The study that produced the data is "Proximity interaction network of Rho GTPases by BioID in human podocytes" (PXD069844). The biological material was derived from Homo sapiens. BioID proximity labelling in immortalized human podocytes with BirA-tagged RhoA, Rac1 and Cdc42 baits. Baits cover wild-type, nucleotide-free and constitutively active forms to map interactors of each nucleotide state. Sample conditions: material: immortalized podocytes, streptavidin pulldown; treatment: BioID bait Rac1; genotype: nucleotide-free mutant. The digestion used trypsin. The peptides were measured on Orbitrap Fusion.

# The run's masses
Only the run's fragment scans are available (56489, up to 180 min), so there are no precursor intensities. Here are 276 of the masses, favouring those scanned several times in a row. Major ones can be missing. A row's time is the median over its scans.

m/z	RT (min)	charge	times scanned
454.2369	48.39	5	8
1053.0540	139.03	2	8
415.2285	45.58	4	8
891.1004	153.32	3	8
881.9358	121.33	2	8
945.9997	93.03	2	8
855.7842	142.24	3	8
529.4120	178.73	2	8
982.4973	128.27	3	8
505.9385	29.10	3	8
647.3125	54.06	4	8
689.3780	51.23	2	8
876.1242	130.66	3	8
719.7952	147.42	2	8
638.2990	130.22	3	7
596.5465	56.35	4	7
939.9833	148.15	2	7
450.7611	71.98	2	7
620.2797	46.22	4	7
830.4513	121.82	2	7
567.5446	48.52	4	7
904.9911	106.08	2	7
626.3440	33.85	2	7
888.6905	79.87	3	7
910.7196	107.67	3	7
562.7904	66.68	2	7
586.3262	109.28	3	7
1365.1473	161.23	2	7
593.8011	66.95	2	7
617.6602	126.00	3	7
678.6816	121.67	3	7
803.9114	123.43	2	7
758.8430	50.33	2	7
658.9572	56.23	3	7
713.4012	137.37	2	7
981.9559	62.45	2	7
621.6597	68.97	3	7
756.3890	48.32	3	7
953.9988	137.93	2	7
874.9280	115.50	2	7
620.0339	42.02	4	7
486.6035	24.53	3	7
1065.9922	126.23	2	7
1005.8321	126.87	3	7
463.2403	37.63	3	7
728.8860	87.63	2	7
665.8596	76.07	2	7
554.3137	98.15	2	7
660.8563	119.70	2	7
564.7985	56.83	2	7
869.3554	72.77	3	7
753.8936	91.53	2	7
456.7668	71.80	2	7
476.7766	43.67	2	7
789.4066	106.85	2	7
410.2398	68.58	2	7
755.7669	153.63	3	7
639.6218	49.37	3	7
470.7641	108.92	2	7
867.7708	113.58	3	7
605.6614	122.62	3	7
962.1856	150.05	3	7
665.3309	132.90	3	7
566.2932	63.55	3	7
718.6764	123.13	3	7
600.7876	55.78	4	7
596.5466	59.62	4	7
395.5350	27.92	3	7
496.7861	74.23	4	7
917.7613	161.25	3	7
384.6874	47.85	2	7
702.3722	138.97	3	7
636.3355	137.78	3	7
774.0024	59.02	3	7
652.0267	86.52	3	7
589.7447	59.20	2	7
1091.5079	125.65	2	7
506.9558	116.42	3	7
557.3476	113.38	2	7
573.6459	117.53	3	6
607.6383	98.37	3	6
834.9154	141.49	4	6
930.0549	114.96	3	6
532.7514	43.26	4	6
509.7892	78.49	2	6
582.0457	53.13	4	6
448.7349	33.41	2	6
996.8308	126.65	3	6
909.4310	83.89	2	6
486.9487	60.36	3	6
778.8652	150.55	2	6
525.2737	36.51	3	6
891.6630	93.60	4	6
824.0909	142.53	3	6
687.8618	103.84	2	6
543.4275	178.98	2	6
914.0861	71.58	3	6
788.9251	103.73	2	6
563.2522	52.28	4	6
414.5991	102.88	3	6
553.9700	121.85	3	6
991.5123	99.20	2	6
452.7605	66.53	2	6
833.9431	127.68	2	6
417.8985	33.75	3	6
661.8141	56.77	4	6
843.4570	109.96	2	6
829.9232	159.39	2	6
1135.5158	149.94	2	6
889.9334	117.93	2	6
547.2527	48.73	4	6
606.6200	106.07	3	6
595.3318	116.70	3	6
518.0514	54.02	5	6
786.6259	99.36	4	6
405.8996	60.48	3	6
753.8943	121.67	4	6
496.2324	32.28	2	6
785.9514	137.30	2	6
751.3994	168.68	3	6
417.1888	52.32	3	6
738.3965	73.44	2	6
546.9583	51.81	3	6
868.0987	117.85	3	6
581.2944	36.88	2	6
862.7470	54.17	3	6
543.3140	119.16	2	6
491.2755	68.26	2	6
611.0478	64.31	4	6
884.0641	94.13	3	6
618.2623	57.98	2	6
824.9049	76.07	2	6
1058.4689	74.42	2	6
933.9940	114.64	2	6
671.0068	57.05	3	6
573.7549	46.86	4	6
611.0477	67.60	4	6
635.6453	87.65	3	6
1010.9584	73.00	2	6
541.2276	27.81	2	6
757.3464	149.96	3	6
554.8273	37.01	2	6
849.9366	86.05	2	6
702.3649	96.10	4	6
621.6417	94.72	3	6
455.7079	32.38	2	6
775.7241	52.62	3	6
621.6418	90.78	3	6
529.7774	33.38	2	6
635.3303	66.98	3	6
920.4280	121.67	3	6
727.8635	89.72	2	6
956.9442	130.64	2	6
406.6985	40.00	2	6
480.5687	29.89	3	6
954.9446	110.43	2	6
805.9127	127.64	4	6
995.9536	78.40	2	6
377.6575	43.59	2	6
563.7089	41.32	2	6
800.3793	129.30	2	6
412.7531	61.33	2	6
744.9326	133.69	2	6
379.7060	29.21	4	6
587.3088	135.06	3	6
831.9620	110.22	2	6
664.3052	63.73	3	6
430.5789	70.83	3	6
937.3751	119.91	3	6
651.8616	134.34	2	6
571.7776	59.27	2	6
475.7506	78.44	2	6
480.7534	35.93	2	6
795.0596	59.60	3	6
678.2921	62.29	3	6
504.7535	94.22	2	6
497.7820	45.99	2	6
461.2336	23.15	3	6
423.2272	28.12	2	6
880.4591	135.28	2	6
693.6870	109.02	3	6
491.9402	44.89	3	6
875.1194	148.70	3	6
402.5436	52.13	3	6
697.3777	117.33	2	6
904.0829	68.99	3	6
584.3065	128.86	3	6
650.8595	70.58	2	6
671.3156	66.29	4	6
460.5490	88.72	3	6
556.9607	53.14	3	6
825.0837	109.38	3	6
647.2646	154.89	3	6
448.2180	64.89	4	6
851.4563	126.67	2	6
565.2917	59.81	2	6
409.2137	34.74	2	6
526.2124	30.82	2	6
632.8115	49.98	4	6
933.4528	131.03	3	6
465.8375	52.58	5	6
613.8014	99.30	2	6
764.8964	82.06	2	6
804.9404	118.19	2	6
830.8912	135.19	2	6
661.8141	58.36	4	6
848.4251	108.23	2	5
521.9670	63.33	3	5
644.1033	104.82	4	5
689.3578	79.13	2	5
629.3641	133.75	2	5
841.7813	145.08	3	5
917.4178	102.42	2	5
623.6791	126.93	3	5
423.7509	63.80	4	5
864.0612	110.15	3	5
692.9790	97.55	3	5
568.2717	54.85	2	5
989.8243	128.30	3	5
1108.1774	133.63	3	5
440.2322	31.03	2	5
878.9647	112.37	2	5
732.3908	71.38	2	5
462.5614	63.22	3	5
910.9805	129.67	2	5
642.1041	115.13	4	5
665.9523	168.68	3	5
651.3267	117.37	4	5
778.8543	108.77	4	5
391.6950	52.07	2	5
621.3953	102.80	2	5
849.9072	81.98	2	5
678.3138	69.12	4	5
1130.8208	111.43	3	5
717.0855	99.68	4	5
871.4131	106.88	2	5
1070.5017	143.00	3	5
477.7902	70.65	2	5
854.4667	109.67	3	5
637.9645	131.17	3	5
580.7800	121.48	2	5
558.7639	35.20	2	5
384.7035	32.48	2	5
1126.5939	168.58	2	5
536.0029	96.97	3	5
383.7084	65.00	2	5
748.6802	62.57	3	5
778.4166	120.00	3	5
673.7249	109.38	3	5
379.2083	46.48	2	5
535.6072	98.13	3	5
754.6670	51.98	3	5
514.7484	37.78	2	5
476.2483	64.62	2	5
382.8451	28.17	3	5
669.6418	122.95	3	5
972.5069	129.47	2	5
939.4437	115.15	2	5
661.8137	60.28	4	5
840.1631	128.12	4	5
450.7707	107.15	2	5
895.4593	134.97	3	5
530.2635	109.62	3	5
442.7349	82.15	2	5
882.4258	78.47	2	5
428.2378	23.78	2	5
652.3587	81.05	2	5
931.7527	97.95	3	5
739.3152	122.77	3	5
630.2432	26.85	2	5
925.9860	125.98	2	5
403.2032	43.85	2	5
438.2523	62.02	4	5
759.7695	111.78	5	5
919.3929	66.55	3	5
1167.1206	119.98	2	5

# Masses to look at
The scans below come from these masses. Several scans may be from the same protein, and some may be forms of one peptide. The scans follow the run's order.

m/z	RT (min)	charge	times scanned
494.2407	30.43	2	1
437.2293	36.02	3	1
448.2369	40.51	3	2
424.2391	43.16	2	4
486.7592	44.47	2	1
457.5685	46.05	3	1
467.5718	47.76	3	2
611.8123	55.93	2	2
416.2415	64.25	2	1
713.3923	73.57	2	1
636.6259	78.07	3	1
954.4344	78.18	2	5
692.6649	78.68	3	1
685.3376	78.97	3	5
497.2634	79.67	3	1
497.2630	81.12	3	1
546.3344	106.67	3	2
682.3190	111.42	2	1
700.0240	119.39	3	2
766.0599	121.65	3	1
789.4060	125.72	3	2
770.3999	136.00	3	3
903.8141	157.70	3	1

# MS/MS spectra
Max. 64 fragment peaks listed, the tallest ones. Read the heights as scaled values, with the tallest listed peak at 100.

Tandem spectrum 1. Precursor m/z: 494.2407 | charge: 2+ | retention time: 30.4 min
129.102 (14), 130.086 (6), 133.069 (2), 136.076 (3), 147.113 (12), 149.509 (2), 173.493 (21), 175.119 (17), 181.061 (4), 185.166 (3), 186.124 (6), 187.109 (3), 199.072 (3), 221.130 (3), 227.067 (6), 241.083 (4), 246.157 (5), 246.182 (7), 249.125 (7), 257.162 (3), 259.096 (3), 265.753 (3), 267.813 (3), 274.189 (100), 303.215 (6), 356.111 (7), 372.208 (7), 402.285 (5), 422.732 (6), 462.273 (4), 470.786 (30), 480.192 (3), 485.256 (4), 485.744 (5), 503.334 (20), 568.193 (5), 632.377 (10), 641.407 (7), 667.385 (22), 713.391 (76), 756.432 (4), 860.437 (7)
Assigned peaks: 147.113 is y1 +K, 303.215 is y2 +R, 402.285 is y3 +V, 503.334 is y4 +T, 632.377 is y5 +E, 227.067 is b2 +[Gln->pyro-Glu]-QD, 356.111 is b3 +E, 129.102 is y1-18, 130.086 is y1-17, 372.208 is y6-18(2+), 568.193 is b5-18, 199.072 is a2
Proposed peptide: [Gln->pyro-Glu]-QDEETVRK (almost certain)
Protein: Switch-associated protein 70 (SWAP70, Q9UH65)

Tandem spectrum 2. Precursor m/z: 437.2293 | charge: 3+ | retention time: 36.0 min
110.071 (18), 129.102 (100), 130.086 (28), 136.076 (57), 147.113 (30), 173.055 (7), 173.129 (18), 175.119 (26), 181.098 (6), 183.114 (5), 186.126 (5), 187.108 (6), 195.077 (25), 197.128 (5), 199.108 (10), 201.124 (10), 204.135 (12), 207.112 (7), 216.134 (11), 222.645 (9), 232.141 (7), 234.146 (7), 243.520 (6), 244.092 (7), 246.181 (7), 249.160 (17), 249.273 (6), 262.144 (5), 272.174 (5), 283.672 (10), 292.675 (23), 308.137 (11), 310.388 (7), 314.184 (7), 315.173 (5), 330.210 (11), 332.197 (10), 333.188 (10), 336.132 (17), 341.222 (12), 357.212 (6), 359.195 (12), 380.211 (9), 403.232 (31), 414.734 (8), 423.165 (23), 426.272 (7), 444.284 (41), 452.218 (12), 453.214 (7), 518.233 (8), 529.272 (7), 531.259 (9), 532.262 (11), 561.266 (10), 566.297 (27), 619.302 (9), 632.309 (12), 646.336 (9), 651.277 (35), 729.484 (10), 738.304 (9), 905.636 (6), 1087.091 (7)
Assigned peaks: 147.113 is y1 +K, 246.181 is y2 +V, 444.284 is y4 +PT, 222.645 is y4(2+), 330.210 is y6(2+) +SK, 336.132 is b3 +[Gln->pyro-Glu]-QSH, 423.165 is b4 +S, 651.277 is b6 +LD, 738.304 is b7 +S, 129.102 is y1-18, 130.086 is y1-17, 426.272 is y4-18, 518.233 is b5-18, 308.137 is a3, 453.214 is HSLD internal, 110.071 is imm(H)
Proposed peptide: [Gln->pyro-Glu]-QSHSLDSKPTVK (almost certain)
Protein: Rho GTPase-activating protein 31 (ARHGAP31, Q2M1Z3)

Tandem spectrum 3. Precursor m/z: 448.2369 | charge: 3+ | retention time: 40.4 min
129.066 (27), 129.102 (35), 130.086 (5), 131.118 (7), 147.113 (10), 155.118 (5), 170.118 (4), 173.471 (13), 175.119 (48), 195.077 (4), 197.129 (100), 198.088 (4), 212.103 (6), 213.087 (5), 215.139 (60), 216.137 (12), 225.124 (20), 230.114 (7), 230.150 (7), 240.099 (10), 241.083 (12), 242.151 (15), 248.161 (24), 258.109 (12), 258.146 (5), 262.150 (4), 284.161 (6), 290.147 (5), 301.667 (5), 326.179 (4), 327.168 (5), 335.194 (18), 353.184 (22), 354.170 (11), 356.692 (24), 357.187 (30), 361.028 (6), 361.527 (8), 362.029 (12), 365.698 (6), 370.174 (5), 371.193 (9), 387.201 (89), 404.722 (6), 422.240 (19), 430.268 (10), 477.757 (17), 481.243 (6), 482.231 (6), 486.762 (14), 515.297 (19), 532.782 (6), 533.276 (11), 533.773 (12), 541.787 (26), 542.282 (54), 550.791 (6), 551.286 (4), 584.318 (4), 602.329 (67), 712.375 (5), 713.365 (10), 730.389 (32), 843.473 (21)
Assigned peaks: 175.119 is y1 +R, 290.147 is y2 +D, 387.201 is y3 +P, 515.297 is y4 +K, 602.329 is y5 +S, 301.667 is y5(2+), 730.389 is y6 +Q, 365.698 is y6(2+), 843.473 is y7 +L, 422.240 is y7(2+), 486.762 is y8(2+) +E, 550.791 is y9(2+) +Q, 371.193 is b3 +EIQ, 370.174 is y3-17, 584.318 is y5-18, 712.375 is y6-18, 713.365 is y6-17, 356.692 is y6-18(2+), 357.187 is y6-17(2+), 477.757 is y8-18(2+), 541.787 is y9-18(2+), 542.282 is y9-17(2+), 225.124 is b2-18, 353.184 is b3-18, 354.170 is b3-17, 482.231 is b4-18, 215.139 is a2, 213.087 is PD internal, 216.137 is SK internal, 230.114 is QE-28 internal, 240.099 is QE-18 internal, 242.151 is IQ internal, 258.109 is QE internal
Proposed peptide: EIQELQSKPDR (almost certain)
Protein: Afadin (AFDN, P55196)

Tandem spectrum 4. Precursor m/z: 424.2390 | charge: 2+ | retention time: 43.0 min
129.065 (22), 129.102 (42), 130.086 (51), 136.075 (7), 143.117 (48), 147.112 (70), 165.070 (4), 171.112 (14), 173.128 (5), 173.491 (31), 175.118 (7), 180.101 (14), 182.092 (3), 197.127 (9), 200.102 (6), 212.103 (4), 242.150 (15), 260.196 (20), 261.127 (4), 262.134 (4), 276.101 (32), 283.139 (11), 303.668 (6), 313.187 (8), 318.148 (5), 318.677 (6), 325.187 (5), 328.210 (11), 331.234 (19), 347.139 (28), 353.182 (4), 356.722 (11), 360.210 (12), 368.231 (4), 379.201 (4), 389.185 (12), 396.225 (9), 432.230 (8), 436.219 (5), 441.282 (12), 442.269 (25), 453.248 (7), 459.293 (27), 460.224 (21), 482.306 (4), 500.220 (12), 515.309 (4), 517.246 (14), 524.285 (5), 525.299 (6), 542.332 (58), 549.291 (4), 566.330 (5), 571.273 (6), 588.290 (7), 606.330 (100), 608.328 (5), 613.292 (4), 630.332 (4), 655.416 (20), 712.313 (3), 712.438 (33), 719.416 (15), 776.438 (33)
Assigned peaks: 147.112 is y1 +K, 260.196 is y2 +L, 331.234 is y3 +A, 459.293 is y4 +Q, 719.416 is y6 +M[Oxidation]L, 360.210 is y6(2+), 276.101 is b2 +QM[Oxidation], 389.185 is b3 +L, 517.246 is b4 +Q, 129.102 is y1-18, 130.086 is y1-17, 441.282 is y4-18, 442.269 is y4-17, 655.416 is y6-64, 328.210 is y6-64(2+), 212.103 is b2-64, 325.187 is b3-64, 453.248 is b4-64, 500.220 is b4-17, 524.285 is b5-64, 313.187 is LQA internal, 460.224 is M[Oxidation]LQA internal
Proposed peptide: QM[Oxidation]LQALK (highly likely); else AVMSQALK (less likely)
Protein: Fibronectin type III and SPRY domain-containing protein 1 (FSD1, Q9BTV5)

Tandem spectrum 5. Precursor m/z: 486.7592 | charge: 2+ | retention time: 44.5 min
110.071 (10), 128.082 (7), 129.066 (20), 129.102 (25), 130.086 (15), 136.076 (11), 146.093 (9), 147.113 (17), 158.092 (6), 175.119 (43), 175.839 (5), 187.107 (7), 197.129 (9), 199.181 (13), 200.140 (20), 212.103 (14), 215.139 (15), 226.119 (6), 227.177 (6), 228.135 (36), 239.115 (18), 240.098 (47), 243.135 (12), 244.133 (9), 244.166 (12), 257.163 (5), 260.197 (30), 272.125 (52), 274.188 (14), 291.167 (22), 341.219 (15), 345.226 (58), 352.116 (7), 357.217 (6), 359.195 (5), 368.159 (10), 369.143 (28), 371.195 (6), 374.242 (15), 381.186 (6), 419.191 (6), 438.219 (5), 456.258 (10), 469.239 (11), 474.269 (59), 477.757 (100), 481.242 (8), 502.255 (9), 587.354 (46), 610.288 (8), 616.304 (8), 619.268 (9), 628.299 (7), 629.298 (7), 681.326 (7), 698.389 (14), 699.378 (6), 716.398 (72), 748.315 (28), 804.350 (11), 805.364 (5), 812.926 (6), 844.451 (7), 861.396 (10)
Assigned peaks: 175.119 is y1 +R, 274.188 is y2 +V, 345.226 is y3 +A, 474.269 is y4 +E, 587.354 is y5 +L, 716.398 is y6 +E, 844.451 is y7 +Q, 628.299 is b5, 158.092 is y1-17, 257.163 is y2-17, 456.258 is y4-18, 698.389 is y6-18, 699.378 is y6-17, 239.115 is b2-18, 240.098 is b2-17, 368.159 is b3-18, 369.143 is b3-17, 481.242 is b4-18, 610.288 is b5-18, 681.326 is b6-18, 477.757 is precursor-18(2+), 215.139 is EL-28 internal, 243.135 is EL internal, 371.195 is QEL internal
Proposed peptide: QQELEAVR (almost certain)
Protein: Switch-associated protein 70 (SWAP70, Q9UH65)

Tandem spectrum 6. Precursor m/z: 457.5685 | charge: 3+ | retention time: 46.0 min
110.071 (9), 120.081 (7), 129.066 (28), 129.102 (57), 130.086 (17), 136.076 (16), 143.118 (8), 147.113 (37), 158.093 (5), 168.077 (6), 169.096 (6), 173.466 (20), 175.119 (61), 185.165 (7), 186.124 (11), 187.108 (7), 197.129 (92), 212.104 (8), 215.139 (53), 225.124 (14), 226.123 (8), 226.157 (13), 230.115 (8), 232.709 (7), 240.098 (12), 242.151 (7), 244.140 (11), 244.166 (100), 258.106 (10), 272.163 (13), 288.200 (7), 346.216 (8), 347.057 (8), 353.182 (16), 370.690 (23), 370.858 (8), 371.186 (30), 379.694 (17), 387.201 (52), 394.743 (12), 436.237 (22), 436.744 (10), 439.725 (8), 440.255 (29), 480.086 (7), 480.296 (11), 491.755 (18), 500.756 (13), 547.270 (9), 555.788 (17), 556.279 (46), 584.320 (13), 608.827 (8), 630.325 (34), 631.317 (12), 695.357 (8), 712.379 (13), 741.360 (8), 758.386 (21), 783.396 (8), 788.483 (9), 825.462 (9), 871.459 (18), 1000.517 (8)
Compared with scan 3, the neutral mass is about 27.99 Da heavier. The peaks in common include that scan's b3, y1 and y3. Shifted by that mass, divided by the ion's charge: scan 3's y5 to 630.325, y6 to 758.386, y6(2+) to 379.694, y7 to 871.459, y7(2+) to 436.237.
Assigned peaks: 175.119 is y1 +R, 387.201 is y3 +PD, 630.325 is y5 +S[Formyl]K, 758.386 is y6 +Q, 379.694 is y6(2+), 871.459 is y7 +L, 436.237 is y7(2+), 1000.517 is y8 +E, 500.756 is y8(2+), 371.186 is b3 +EIQ, 158.093 is y1-17, 741.360 is y6-17, 370.690 is y6-18(2+), 491.755 is y8-18(2+), 555.788 is y9-18(2+), 556.279 is y9-17(2+), 225.124 is b2-18, 353.182 is b3-18, 215.139 is a2
Proposed peptide: EIQELQS[Formyl]KPDR (highly likely)
Protein: Afadin (AFDN, P55196)

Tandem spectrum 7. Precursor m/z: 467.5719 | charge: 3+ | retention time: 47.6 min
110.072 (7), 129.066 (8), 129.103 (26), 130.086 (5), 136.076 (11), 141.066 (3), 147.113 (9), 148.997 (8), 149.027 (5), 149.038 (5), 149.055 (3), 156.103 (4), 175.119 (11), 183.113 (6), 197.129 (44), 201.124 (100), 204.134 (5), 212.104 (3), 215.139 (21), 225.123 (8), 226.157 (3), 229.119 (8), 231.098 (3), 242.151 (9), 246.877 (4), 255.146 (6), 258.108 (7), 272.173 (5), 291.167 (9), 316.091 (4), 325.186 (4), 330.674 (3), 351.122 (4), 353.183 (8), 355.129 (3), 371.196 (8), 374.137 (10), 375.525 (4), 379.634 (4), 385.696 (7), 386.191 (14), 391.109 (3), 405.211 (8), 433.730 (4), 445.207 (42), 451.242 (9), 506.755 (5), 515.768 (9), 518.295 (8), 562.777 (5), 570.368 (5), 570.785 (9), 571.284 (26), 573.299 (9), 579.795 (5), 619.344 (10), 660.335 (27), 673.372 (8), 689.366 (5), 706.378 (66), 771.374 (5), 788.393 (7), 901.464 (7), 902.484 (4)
Assigned peaks: -
Proposed peptide: unidentified

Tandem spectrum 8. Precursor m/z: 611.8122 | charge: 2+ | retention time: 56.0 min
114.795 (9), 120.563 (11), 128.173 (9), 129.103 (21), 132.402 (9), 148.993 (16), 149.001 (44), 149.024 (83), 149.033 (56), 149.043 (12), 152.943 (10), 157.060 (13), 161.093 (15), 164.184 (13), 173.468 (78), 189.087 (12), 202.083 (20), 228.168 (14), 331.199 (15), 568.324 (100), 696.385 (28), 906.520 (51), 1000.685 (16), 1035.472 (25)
Assigned peaks: 568.324 is y5, 696.385 is y6 +Q, 906.520 is y8 +PL, 202.083 is b2 +NS
Proposed peptide: NSDPLQPQAPR (highly likely)
Protein: Rho GTPase-activating protein 31 (ARHGAP31, Q2M1Z3)

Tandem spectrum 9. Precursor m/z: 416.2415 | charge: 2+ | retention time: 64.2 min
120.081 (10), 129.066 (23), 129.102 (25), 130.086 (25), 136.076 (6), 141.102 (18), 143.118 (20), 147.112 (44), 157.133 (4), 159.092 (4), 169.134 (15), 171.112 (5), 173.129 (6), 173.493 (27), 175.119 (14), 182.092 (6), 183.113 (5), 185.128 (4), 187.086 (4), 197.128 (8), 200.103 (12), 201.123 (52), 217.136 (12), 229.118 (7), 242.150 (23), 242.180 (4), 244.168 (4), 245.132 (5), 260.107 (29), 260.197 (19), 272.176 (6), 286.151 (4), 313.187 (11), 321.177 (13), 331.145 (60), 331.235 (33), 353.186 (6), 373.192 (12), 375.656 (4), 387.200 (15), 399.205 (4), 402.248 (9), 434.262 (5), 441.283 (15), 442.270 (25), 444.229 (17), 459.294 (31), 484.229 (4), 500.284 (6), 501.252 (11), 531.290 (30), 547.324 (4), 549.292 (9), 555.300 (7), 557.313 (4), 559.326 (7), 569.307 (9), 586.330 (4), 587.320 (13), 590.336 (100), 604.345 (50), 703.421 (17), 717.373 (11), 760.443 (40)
Relative to scan 4, the neutral mass is about 16.00 Da lighter. Recurring here: that scan's y1, y2, y3 and y4. Moved by the same mass: that scan's b2 to 260.107, b3 to 373.192, b4 to 501.252, y6 to 703.421.
Assigned peaks: 147.112 is y1 +K, 260.197 is y2 +L, 331.235 is y3 +A, 459.294 is y4 +Q, 703.421 is y6 +ML, 260.107 is b2 +QM, 373.192 is b3 +L, 501.252 is b4 +Q, 129.102 is y1-18, 130.086 is y1-17, 441.283 is y4-18, 442.270 is y4-17, 484.229 is b4-17, 313.187 is LQA internal, 444.229 is MLQA internal
Proposed peptide: QMLQALK (almost certain)
Protein: Fibronectin type III and SPRY domain-containing protein 1 (FSD1, Q9BTV5)

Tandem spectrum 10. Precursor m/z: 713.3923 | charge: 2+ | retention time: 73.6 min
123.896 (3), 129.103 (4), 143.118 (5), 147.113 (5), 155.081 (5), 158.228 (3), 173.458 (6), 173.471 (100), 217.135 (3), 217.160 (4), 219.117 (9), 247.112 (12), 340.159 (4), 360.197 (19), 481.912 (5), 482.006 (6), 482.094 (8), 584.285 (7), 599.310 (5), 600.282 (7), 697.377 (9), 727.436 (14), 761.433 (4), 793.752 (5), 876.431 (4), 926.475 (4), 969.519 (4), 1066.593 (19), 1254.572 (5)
Assigned peaks: 147.113 is y1 +K, 727.436 is y7, 1066.593 is y10 +PNQ, 247.112 is b2 +M[Oxidation]V, 360.197 is b3 +I, 129.103 is y1-18, 876.431 is b8-17, 219.117 is a2
Proposed peptide: M[Oxidation]VIPNQPPLTATK (highly likely)
Protein: Lipoma-preferred partner (LPP, Q93052)

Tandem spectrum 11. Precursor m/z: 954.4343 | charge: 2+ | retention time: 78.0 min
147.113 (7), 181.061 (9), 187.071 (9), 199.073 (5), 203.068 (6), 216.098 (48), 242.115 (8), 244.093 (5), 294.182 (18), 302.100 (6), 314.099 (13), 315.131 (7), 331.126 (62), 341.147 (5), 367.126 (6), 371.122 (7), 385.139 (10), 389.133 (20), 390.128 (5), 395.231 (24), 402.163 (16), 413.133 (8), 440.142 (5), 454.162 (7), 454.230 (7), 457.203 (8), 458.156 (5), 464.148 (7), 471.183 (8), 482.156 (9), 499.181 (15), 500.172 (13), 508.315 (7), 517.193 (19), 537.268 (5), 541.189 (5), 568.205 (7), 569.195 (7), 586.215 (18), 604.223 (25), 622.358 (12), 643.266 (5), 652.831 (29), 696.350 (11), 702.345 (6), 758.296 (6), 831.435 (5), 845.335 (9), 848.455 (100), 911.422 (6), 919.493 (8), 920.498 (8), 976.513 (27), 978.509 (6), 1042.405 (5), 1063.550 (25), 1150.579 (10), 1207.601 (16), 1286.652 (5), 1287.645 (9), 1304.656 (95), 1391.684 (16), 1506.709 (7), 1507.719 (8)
Assigned peaks: 147.113 is y1 +K, 294.182 is y2 +F, 395.231 is y3 +T, 508.315 is y4 +L, 622.358 is y5 +N, 848.455 is y7 +PE, 919.493 is y8 +A, 976.513 is y9 +G, 1063.550 is y10 +S, 1150.579 is y11 +S, 1207.601 is y12 +G, 1304.656 is y13 +P, 652.831 is y13(2+), 1391.684 is y14 +S, 696.350 is y14(2+), 1506.709 is y15 +D, 216.098 is b2 +SQ, 331.126 is b3 +D, 402.163 is b4 +A, 517.193 is b5 +D, 604.223 is b6 +S, 758.296 is b8 +PG, 845.335 is b9 +S, 831.435 is y7-17, 1286.652 is y13-18, 199.073 is b2-17, 314.099 is b3-17, 385.139 is b4-17, 499.181 is b5-18, 586.215 is b6-18, 1042.405 is b12-18, 187.071 is DA internal, 203.068 is DS internal, 242.115 is SPG internal, 244.093 is QD internal, 302.100 is DAD internal, 315.131 is QDA internal, 341.147 is PEN internal, 389.133 is DADS internal, 454.230 is PENL internal, 457.203 is PGSSGA internal, 702.345 is PENLTF internal, 920.498 is y8 13C, 1507.719 is y15 13C
Proposed peptide: SQDADSPGSSGAPENLTFK (almost certain)
Protein: Afadin (AFDN, P55196)

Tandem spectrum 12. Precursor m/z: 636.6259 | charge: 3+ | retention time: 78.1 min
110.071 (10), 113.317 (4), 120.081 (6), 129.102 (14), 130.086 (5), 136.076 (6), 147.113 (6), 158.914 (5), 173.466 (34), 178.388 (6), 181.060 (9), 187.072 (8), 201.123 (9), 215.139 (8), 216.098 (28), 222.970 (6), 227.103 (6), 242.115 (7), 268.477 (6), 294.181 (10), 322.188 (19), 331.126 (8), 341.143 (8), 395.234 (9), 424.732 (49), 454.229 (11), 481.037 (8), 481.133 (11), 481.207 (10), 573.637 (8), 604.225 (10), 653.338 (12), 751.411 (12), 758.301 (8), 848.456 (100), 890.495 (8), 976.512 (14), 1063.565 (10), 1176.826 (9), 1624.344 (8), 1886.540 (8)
Same neutral mass as scan 11, at another charge and at about the same time. The peaks in common include scan 11's b6, b8, y1, y2, y3, y7, y9 and y10.
Assigned peaks: 147.113 is y1 +K, 294.181 is y2 +F, 395.234 is y3 +T, 751.411 is y6 +ENL, 848.456 is y7 +P, 424.732 is y7(2+), 976.512 is y9 +GA, 1063.565 is y10 +S, 216.098 is b2 +SQ, 331.126 is b3 +D, 604.225 is b6 +ADS, 758.301 is b8 +PG, 129.102 is y1-18, 130.086 is y1-17, 187.072 is DA internal, 215.139 is LT internal, 227.103 is PE internal, 242.115 is SPG internal, 454.229 is PENL internal, 120.081 is imm(F)
Proposed peptide: SQDADSPGSSGAPENLTFK (almost certain)
Protein: Afadin (AFDN, P55196)

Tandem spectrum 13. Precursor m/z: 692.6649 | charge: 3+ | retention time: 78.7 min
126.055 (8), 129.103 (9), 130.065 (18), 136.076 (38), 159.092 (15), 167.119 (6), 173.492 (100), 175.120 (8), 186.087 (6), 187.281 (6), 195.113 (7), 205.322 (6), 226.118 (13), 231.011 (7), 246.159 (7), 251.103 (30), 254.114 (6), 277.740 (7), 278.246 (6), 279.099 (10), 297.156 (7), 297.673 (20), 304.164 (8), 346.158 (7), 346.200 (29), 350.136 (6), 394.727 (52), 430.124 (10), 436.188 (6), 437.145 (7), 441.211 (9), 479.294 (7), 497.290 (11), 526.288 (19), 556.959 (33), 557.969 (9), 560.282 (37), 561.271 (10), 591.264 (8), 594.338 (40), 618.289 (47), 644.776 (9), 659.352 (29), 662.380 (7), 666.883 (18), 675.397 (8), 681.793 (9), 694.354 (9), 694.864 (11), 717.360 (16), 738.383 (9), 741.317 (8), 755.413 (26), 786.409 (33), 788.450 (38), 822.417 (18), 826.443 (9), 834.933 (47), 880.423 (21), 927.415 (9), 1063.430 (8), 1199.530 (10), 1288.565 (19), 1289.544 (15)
Assigned peaks: -
Proposed peptide: unidentified

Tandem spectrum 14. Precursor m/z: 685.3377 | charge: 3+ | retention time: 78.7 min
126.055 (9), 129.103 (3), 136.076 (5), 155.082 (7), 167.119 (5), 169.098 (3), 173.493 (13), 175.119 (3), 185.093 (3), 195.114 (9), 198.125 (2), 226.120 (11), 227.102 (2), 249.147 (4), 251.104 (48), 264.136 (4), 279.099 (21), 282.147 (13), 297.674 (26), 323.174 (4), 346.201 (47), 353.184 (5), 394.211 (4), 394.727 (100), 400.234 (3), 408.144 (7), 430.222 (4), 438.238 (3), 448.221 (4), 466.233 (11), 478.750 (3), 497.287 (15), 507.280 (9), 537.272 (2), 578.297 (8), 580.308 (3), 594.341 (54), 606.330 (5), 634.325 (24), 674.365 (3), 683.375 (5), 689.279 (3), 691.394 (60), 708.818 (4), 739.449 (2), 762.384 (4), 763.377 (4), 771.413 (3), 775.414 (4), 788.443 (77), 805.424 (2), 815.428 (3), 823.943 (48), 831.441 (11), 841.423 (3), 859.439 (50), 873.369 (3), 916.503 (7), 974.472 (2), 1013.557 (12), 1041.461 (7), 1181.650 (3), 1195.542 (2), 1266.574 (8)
Assigned peaks: 175.119 is y1 +R, 400.234 is y3 +PQ, 497.287 is y4 +P, 249.147 is y4(2+), 594.341 is y5 +P, 297.674 is y5(2+), 691.394 is y6 +P, 346.201 is y6(2+), 788.443 is y7 +P, 394.727 is y7(2+), 916.503 is y9 +GA, 1013.557 is y10 +P, 507.280 is y10(2+), 1181.650 is y12 +PA, 683.375 is y14(2+) +PS, 775.414 is y16(2+) +PS, 823.943 is y17(2+) +P, 279.099 is b2 +DY, 408.144 is b3 +E, 689.279 is b6 +PPS, 873.369 is b8 +PS, 1041.461 is b10 +PA, 1195.542 is b12 +PG, 1266.574 is b13 +A, 674.365 is y6-17, 771.413 is y7-17, 815.428 is y17-17(2+), 251.104 is a2, 155.082 is PG internal, 167.119 is PP-28 internal, 169.098 is PA internal, 185.093 is PS internal, 195.114 is PP internal, 198.125 is PQ-28 internal, 226.120 is PQ internal, 227.102 is EP internal, 264.136 is PPS-18 internal, 282.147 is PPS internal, 323.174 is PPQ internal, 353.184 is PSPA internal, 394.211 is PAPGA internal, 466.233 is PPSPS internal, 537.272 is PSPSPA internal, 136.076 is imm(Y)
Proposed peptide: DYEPPSPSPAPGAPPPPPQR (almost certain)
Protein: Afadin (AFDN, P55196)

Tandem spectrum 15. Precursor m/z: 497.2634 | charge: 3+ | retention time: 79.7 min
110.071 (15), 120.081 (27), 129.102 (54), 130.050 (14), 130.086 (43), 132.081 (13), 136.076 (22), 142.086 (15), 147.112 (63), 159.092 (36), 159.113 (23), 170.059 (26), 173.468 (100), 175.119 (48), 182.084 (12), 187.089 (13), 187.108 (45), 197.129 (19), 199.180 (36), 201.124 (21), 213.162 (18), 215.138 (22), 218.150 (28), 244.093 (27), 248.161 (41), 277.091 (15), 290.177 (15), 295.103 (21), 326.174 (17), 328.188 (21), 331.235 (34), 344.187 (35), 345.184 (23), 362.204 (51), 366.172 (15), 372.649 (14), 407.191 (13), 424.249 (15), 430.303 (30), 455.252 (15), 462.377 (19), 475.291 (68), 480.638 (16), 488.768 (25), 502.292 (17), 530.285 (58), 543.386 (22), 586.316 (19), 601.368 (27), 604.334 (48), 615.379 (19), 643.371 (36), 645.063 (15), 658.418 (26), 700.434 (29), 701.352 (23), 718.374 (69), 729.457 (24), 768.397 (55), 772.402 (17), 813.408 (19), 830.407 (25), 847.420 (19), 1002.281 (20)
Assigned peaks: 147.112 is y1 +K, 248.161 is y2 +T, 362.204 is y3 +N, 475.291 is y4 +L, 604.334 is y5 +E, 718.374 is y6 +N, 847.420 is y7 +E, 201.124 is b3(2+) +K[Carboxymethyl]LT, 530.285 is b4 +E, 643.371 is b5 +L, 772.402 is b6 +E, 129.102 is y1-18, 130.086 is y1-17, 345.184 is y3-17, 586.316 is y5-18, 701.352 is y6-17, 142.086 is b2-17(2+), 159.113 is a1, 502.292 is a4
Proposed peptide: K[Carboxymethyl]LTELENELNTK (more likely than not)
Protein: Afadin (AFDN, P55196), if the peptide is right

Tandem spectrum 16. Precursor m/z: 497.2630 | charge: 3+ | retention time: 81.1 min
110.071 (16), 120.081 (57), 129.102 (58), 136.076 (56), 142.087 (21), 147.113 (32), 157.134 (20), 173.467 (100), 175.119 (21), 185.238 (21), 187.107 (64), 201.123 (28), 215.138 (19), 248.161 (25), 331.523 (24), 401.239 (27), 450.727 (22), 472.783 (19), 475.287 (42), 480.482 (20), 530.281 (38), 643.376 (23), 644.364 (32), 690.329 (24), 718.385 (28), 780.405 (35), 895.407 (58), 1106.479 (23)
Assigned peaks: 147.113 is y1 +K, 248.161 is y2 +T, 475.287 is y4 +LN, 401.239 is b3 +K[Carboxymethyl]LT, 201.123 is b3(2+), 530.281 is b4 +E, 129.102 is y1-18, 142.087 is b2-17(2+)
Proposed peptide: K[Carboxymethyl]LTELENELNTK (more likely than not)
Protein: Afadin (AFDN, P55196), if the peptide is right

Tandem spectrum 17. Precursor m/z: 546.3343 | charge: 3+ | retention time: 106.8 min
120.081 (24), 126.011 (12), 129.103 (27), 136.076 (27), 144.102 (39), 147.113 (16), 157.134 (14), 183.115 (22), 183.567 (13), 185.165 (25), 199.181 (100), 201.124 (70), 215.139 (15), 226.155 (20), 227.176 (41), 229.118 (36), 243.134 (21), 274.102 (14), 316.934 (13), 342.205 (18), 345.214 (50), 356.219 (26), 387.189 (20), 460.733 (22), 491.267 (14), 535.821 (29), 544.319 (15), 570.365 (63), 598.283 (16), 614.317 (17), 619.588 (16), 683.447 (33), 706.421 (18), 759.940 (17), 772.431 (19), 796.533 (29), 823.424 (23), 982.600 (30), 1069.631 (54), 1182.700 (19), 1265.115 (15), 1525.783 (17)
Assigned peaks: 147.113 is y1 +K, 345.214 is y3 +PT, 570.365 is y5 +PK, 683.447 is y6 +L, 796.533 is y7 +I, 982.600 is y9 +GE, 1069.631 is y10 +S, 1182.700 is y11 +L, 227.176 is b2 +LL, 356.219 is b3 +E, 129.103 is y1-18, 199.181 is a2, 183.115 is LS-18 internal, 201.124 is LS internal, 215.139 is LE-28 internal, 226.155 is PK internal, 229.118 is EV internal, 243.134 is LE internal, 274.102 is SGE internal, 342.205 is LEV internal, 387.189 is LSGE internal
Proposed peptide: LLEVLSGEILPKPTK (almost certain)
Protein: Spectrin beta chain, non-erythrocytic 2 (SPTBN2, O15020)

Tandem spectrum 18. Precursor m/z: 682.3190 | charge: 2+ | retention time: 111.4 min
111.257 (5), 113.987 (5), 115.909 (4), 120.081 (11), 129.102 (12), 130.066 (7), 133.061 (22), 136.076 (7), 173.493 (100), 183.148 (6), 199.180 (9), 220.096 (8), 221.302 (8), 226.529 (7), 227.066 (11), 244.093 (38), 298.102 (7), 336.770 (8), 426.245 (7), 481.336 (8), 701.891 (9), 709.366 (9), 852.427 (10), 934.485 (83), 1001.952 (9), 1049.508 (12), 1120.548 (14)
Assigned peaks: 709.366 is y5, 934.485 is y7 +PQ, 1049.508 is y8 +D, 1120.548 is y9 +A, 244.093 is b2 +DQ, 227.066 is b2-17, 298.102 is b3-17, 120.081 is imm(F)
Proposed peptide: DQADPQC[Carboxymethyl]LFLR (highly likely)
Protein: Spectrin beta chain, non-erythrocytic 2 (SPTBN2, O15020)

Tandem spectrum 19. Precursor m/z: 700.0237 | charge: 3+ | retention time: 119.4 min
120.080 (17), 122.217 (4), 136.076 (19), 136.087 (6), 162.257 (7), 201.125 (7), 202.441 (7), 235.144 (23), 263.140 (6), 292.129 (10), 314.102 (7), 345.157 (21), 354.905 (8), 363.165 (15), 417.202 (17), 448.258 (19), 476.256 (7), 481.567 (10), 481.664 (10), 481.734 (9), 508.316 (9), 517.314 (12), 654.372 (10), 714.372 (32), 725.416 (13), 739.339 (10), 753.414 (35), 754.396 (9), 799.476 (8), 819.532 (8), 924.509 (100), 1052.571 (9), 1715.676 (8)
Assigned peaks: 517.314 is y5, 654.372 is y6 +H, 725.416 is y7 +A, 753.414 is y14(2+), 263.140 is b2 +VY, 235.144 is a2, 136.076 is imm(Y)
Proposed peptide: VYSQDPQDLDIVAHALTGR (highly likely)
Protein: Rho GTPase-activating protein 31 (ARHGAP31, Q2M1Z3)

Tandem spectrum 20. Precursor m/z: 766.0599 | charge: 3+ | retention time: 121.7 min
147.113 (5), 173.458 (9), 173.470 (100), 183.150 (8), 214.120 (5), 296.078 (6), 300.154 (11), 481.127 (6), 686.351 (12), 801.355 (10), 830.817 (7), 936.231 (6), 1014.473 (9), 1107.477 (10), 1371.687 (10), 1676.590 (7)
Assigned peaks: 147.113 is y1 +K, 801.355 is y6, 1014.473 is y8 +NV, 1371.687 is y11 +PFL, 686.351 is y11(2+), 300.154 is b3 +LGE
Proposed peptide: LGEINVIGEPFLNVNC[Carboxymethyl]EHIK (highly likely)
Protein: DNA replication licensing factor MCM4 (MCM4, P33991)

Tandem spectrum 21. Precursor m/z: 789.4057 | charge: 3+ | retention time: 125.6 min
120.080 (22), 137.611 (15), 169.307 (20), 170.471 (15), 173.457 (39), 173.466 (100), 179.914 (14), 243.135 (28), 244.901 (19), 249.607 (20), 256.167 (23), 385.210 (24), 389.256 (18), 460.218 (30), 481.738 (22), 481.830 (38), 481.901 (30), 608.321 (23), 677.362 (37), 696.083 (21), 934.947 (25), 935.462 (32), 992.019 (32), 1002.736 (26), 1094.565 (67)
Assigned peaks: -
Proposed peptide: no reliable match

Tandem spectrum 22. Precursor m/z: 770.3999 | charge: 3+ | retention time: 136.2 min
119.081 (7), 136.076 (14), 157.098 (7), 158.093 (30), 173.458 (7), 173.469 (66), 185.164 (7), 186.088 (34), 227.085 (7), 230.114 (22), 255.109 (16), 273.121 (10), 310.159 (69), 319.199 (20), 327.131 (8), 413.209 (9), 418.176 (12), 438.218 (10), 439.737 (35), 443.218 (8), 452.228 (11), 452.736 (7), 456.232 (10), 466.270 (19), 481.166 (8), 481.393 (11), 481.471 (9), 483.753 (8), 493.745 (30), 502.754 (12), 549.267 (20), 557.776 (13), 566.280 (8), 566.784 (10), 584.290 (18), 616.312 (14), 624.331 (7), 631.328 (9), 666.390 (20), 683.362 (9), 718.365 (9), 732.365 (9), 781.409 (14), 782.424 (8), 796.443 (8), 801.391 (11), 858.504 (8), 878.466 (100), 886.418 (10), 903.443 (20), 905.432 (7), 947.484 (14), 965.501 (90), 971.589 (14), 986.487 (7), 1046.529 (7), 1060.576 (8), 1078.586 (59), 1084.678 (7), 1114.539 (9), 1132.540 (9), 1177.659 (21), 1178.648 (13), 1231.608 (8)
Assigned peaks: 319.199 is y3 +TAK, 466.270 is y4 +F, 666.390 is y6 +SL, 781.409 is y7 +D, 878.466 is y8 +P, 439.737 is y8(2+), 965.501 is y9 +S, 1078.586 is y10 +L, 1177.659 is y11 +V, 186.088 is b2 +NA, 273.121 is b3 +S, 549.267 is b5 +YL, 903.443 is b6 +K[Biotin], 452.228 is b6(2+), 502.754 is b7(2+) +T, 1132.540 is b8 +Q, 566.784 is b8(2+), 1231.608 is b9 +V, 616.312 is b9(2+), 1046.529 is b17(2+), 947.484 is y9-18, 1060.576 is y10-18, 255.109 is b3-18, 418.176 is b4-18, 886.418 is b6-17, 443.218 is b6-18(2+), 986.487 is b7-18, 493.745 is b7-18(2+), 1114.539 is b8-18, 557.776 is b8-18(2+), 158.093 is a2, 230.114 is TQ internal, 438.218 is K[Biotin]T-18 internal, 456.232 is K[Biotin]T internal, 566.280 is K[Biotin]TQ-18 internal, 584.290 is K[Biotin]TQ internal, 631.328 is YLK[Biotin] internal, 683.362 is K[Biotin]TQV internal, 718.365 is SYLK[Biotin] internal, 136.076 is imm(Y)
Proposed peptide: NASYLK[Biotin]TQVLSPDSLFTAK (highly likely)
Protein: Afadin (AFDN, P55196)

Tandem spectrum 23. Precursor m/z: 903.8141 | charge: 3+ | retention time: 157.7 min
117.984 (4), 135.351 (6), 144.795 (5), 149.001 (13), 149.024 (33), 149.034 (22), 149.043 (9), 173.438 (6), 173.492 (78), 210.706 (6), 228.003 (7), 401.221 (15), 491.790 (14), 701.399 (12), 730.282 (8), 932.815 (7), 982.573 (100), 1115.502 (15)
Assigned peaks: 701.399 is y6, 982.573 is y9 +PAI, 491.790 is y9(2+), 1115.502 is b9, 401.221 is PVFG internal
Proposed peptide: LQC[Carboxymethyl]ENVQEIPVFGIVPAIIQTPSR (about even)
Protein: Disintegrin and metalloproteinase domain-containing protein 9 (ADAM9, Q13443), if the peptide is right

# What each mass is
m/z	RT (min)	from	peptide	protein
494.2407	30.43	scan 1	[Gln->pyro-Glu]-QDEETVRK	SWAP70
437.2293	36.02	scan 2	[Gln->pyro-Glu]-QSHSLDSKPTVK	ARHGAP31
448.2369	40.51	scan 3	EIQELQSKPDR	AFDN
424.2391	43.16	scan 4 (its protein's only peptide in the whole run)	QM[Oxidation]LQALK	FSD1 (rests on one peptide)
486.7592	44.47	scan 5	QQELEAVR	SWAP70
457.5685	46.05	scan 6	EIQELQS[Formyl]KPDR	AFDN
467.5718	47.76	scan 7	no label	-
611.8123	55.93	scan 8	NSDPLQPQAPR	ARHGAP31
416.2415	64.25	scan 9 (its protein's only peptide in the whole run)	QMLQALK	FSD1 (rests on one peptide)
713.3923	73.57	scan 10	M[Oxidation]VIPNQPPLTATK	LPP
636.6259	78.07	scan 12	SQDADSPGSSGAPENLTFK	AFDN
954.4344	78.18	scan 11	SQDADSPGSSGAPENLTFK	AFDN
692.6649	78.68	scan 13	no label	-
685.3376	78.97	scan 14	DYEPPSPSPAPGAPPPPPQR	AFDN
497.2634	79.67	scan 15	K[Carboxymethyl]LTELENELNTK (uncertain)	AFDN, if the peptide is right
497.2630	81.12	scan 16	K[Carboxymethyl]LTELENELNTK (uncertain)	AFDN, if the peptide is right
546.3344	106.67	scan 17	LLEVLSGEILPKPTK	SPTBN2
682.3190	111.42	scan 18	DQADPQC[Carboxymethyl]LFLR	SPTBN2
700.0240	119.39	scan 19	VYSQDPQDLDIVAHALTGR	ARHGAP31
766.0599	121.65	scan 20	LGEINVIGEPFLNVNC[Carboxymethyl]EHIK	MCM4
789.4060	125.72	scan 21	no label	-
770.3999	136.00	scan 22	NASYLK[Biotin]TQVLSPDSLFTAK	AFDN
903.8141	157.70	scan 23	LQC[Carboxymethyl]ENVQEIPVFGIVPAIIQTPSR (uncertain)	ADAM9, if the peptide is right

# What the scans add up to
- Scans 1 and 5: 2 peptides of Switch-associated protein 70 (SWAP70, Q9UH65). These scans cover residues 352-359 and 441-448 of its 585 residues.
- Scans 2, 8 and 19: 3 peptides of Rho GTPase-activating protein 31 (ARHGAP31, Q2M1Z3). These scans cover residues 951-962, 983-993 and 1157-1175 of its 1444 residues.
- Scans 3, 6, 11, 12, 14 and 22: 4 peptides of Afadin (AFDN, P55196). These scans cover residues 1539-1549, 1691-1729 and 1774-1792 of its 1824 residues. Scans 15 and 16 may belong here too.
- Scans 17 and 18: 2 peptides of Spectrin beta chain, non-erythrocytic 2 (SPTBN2, O15020). These scans cover residues 94-108 and 1134-1144 of its 2390 residues.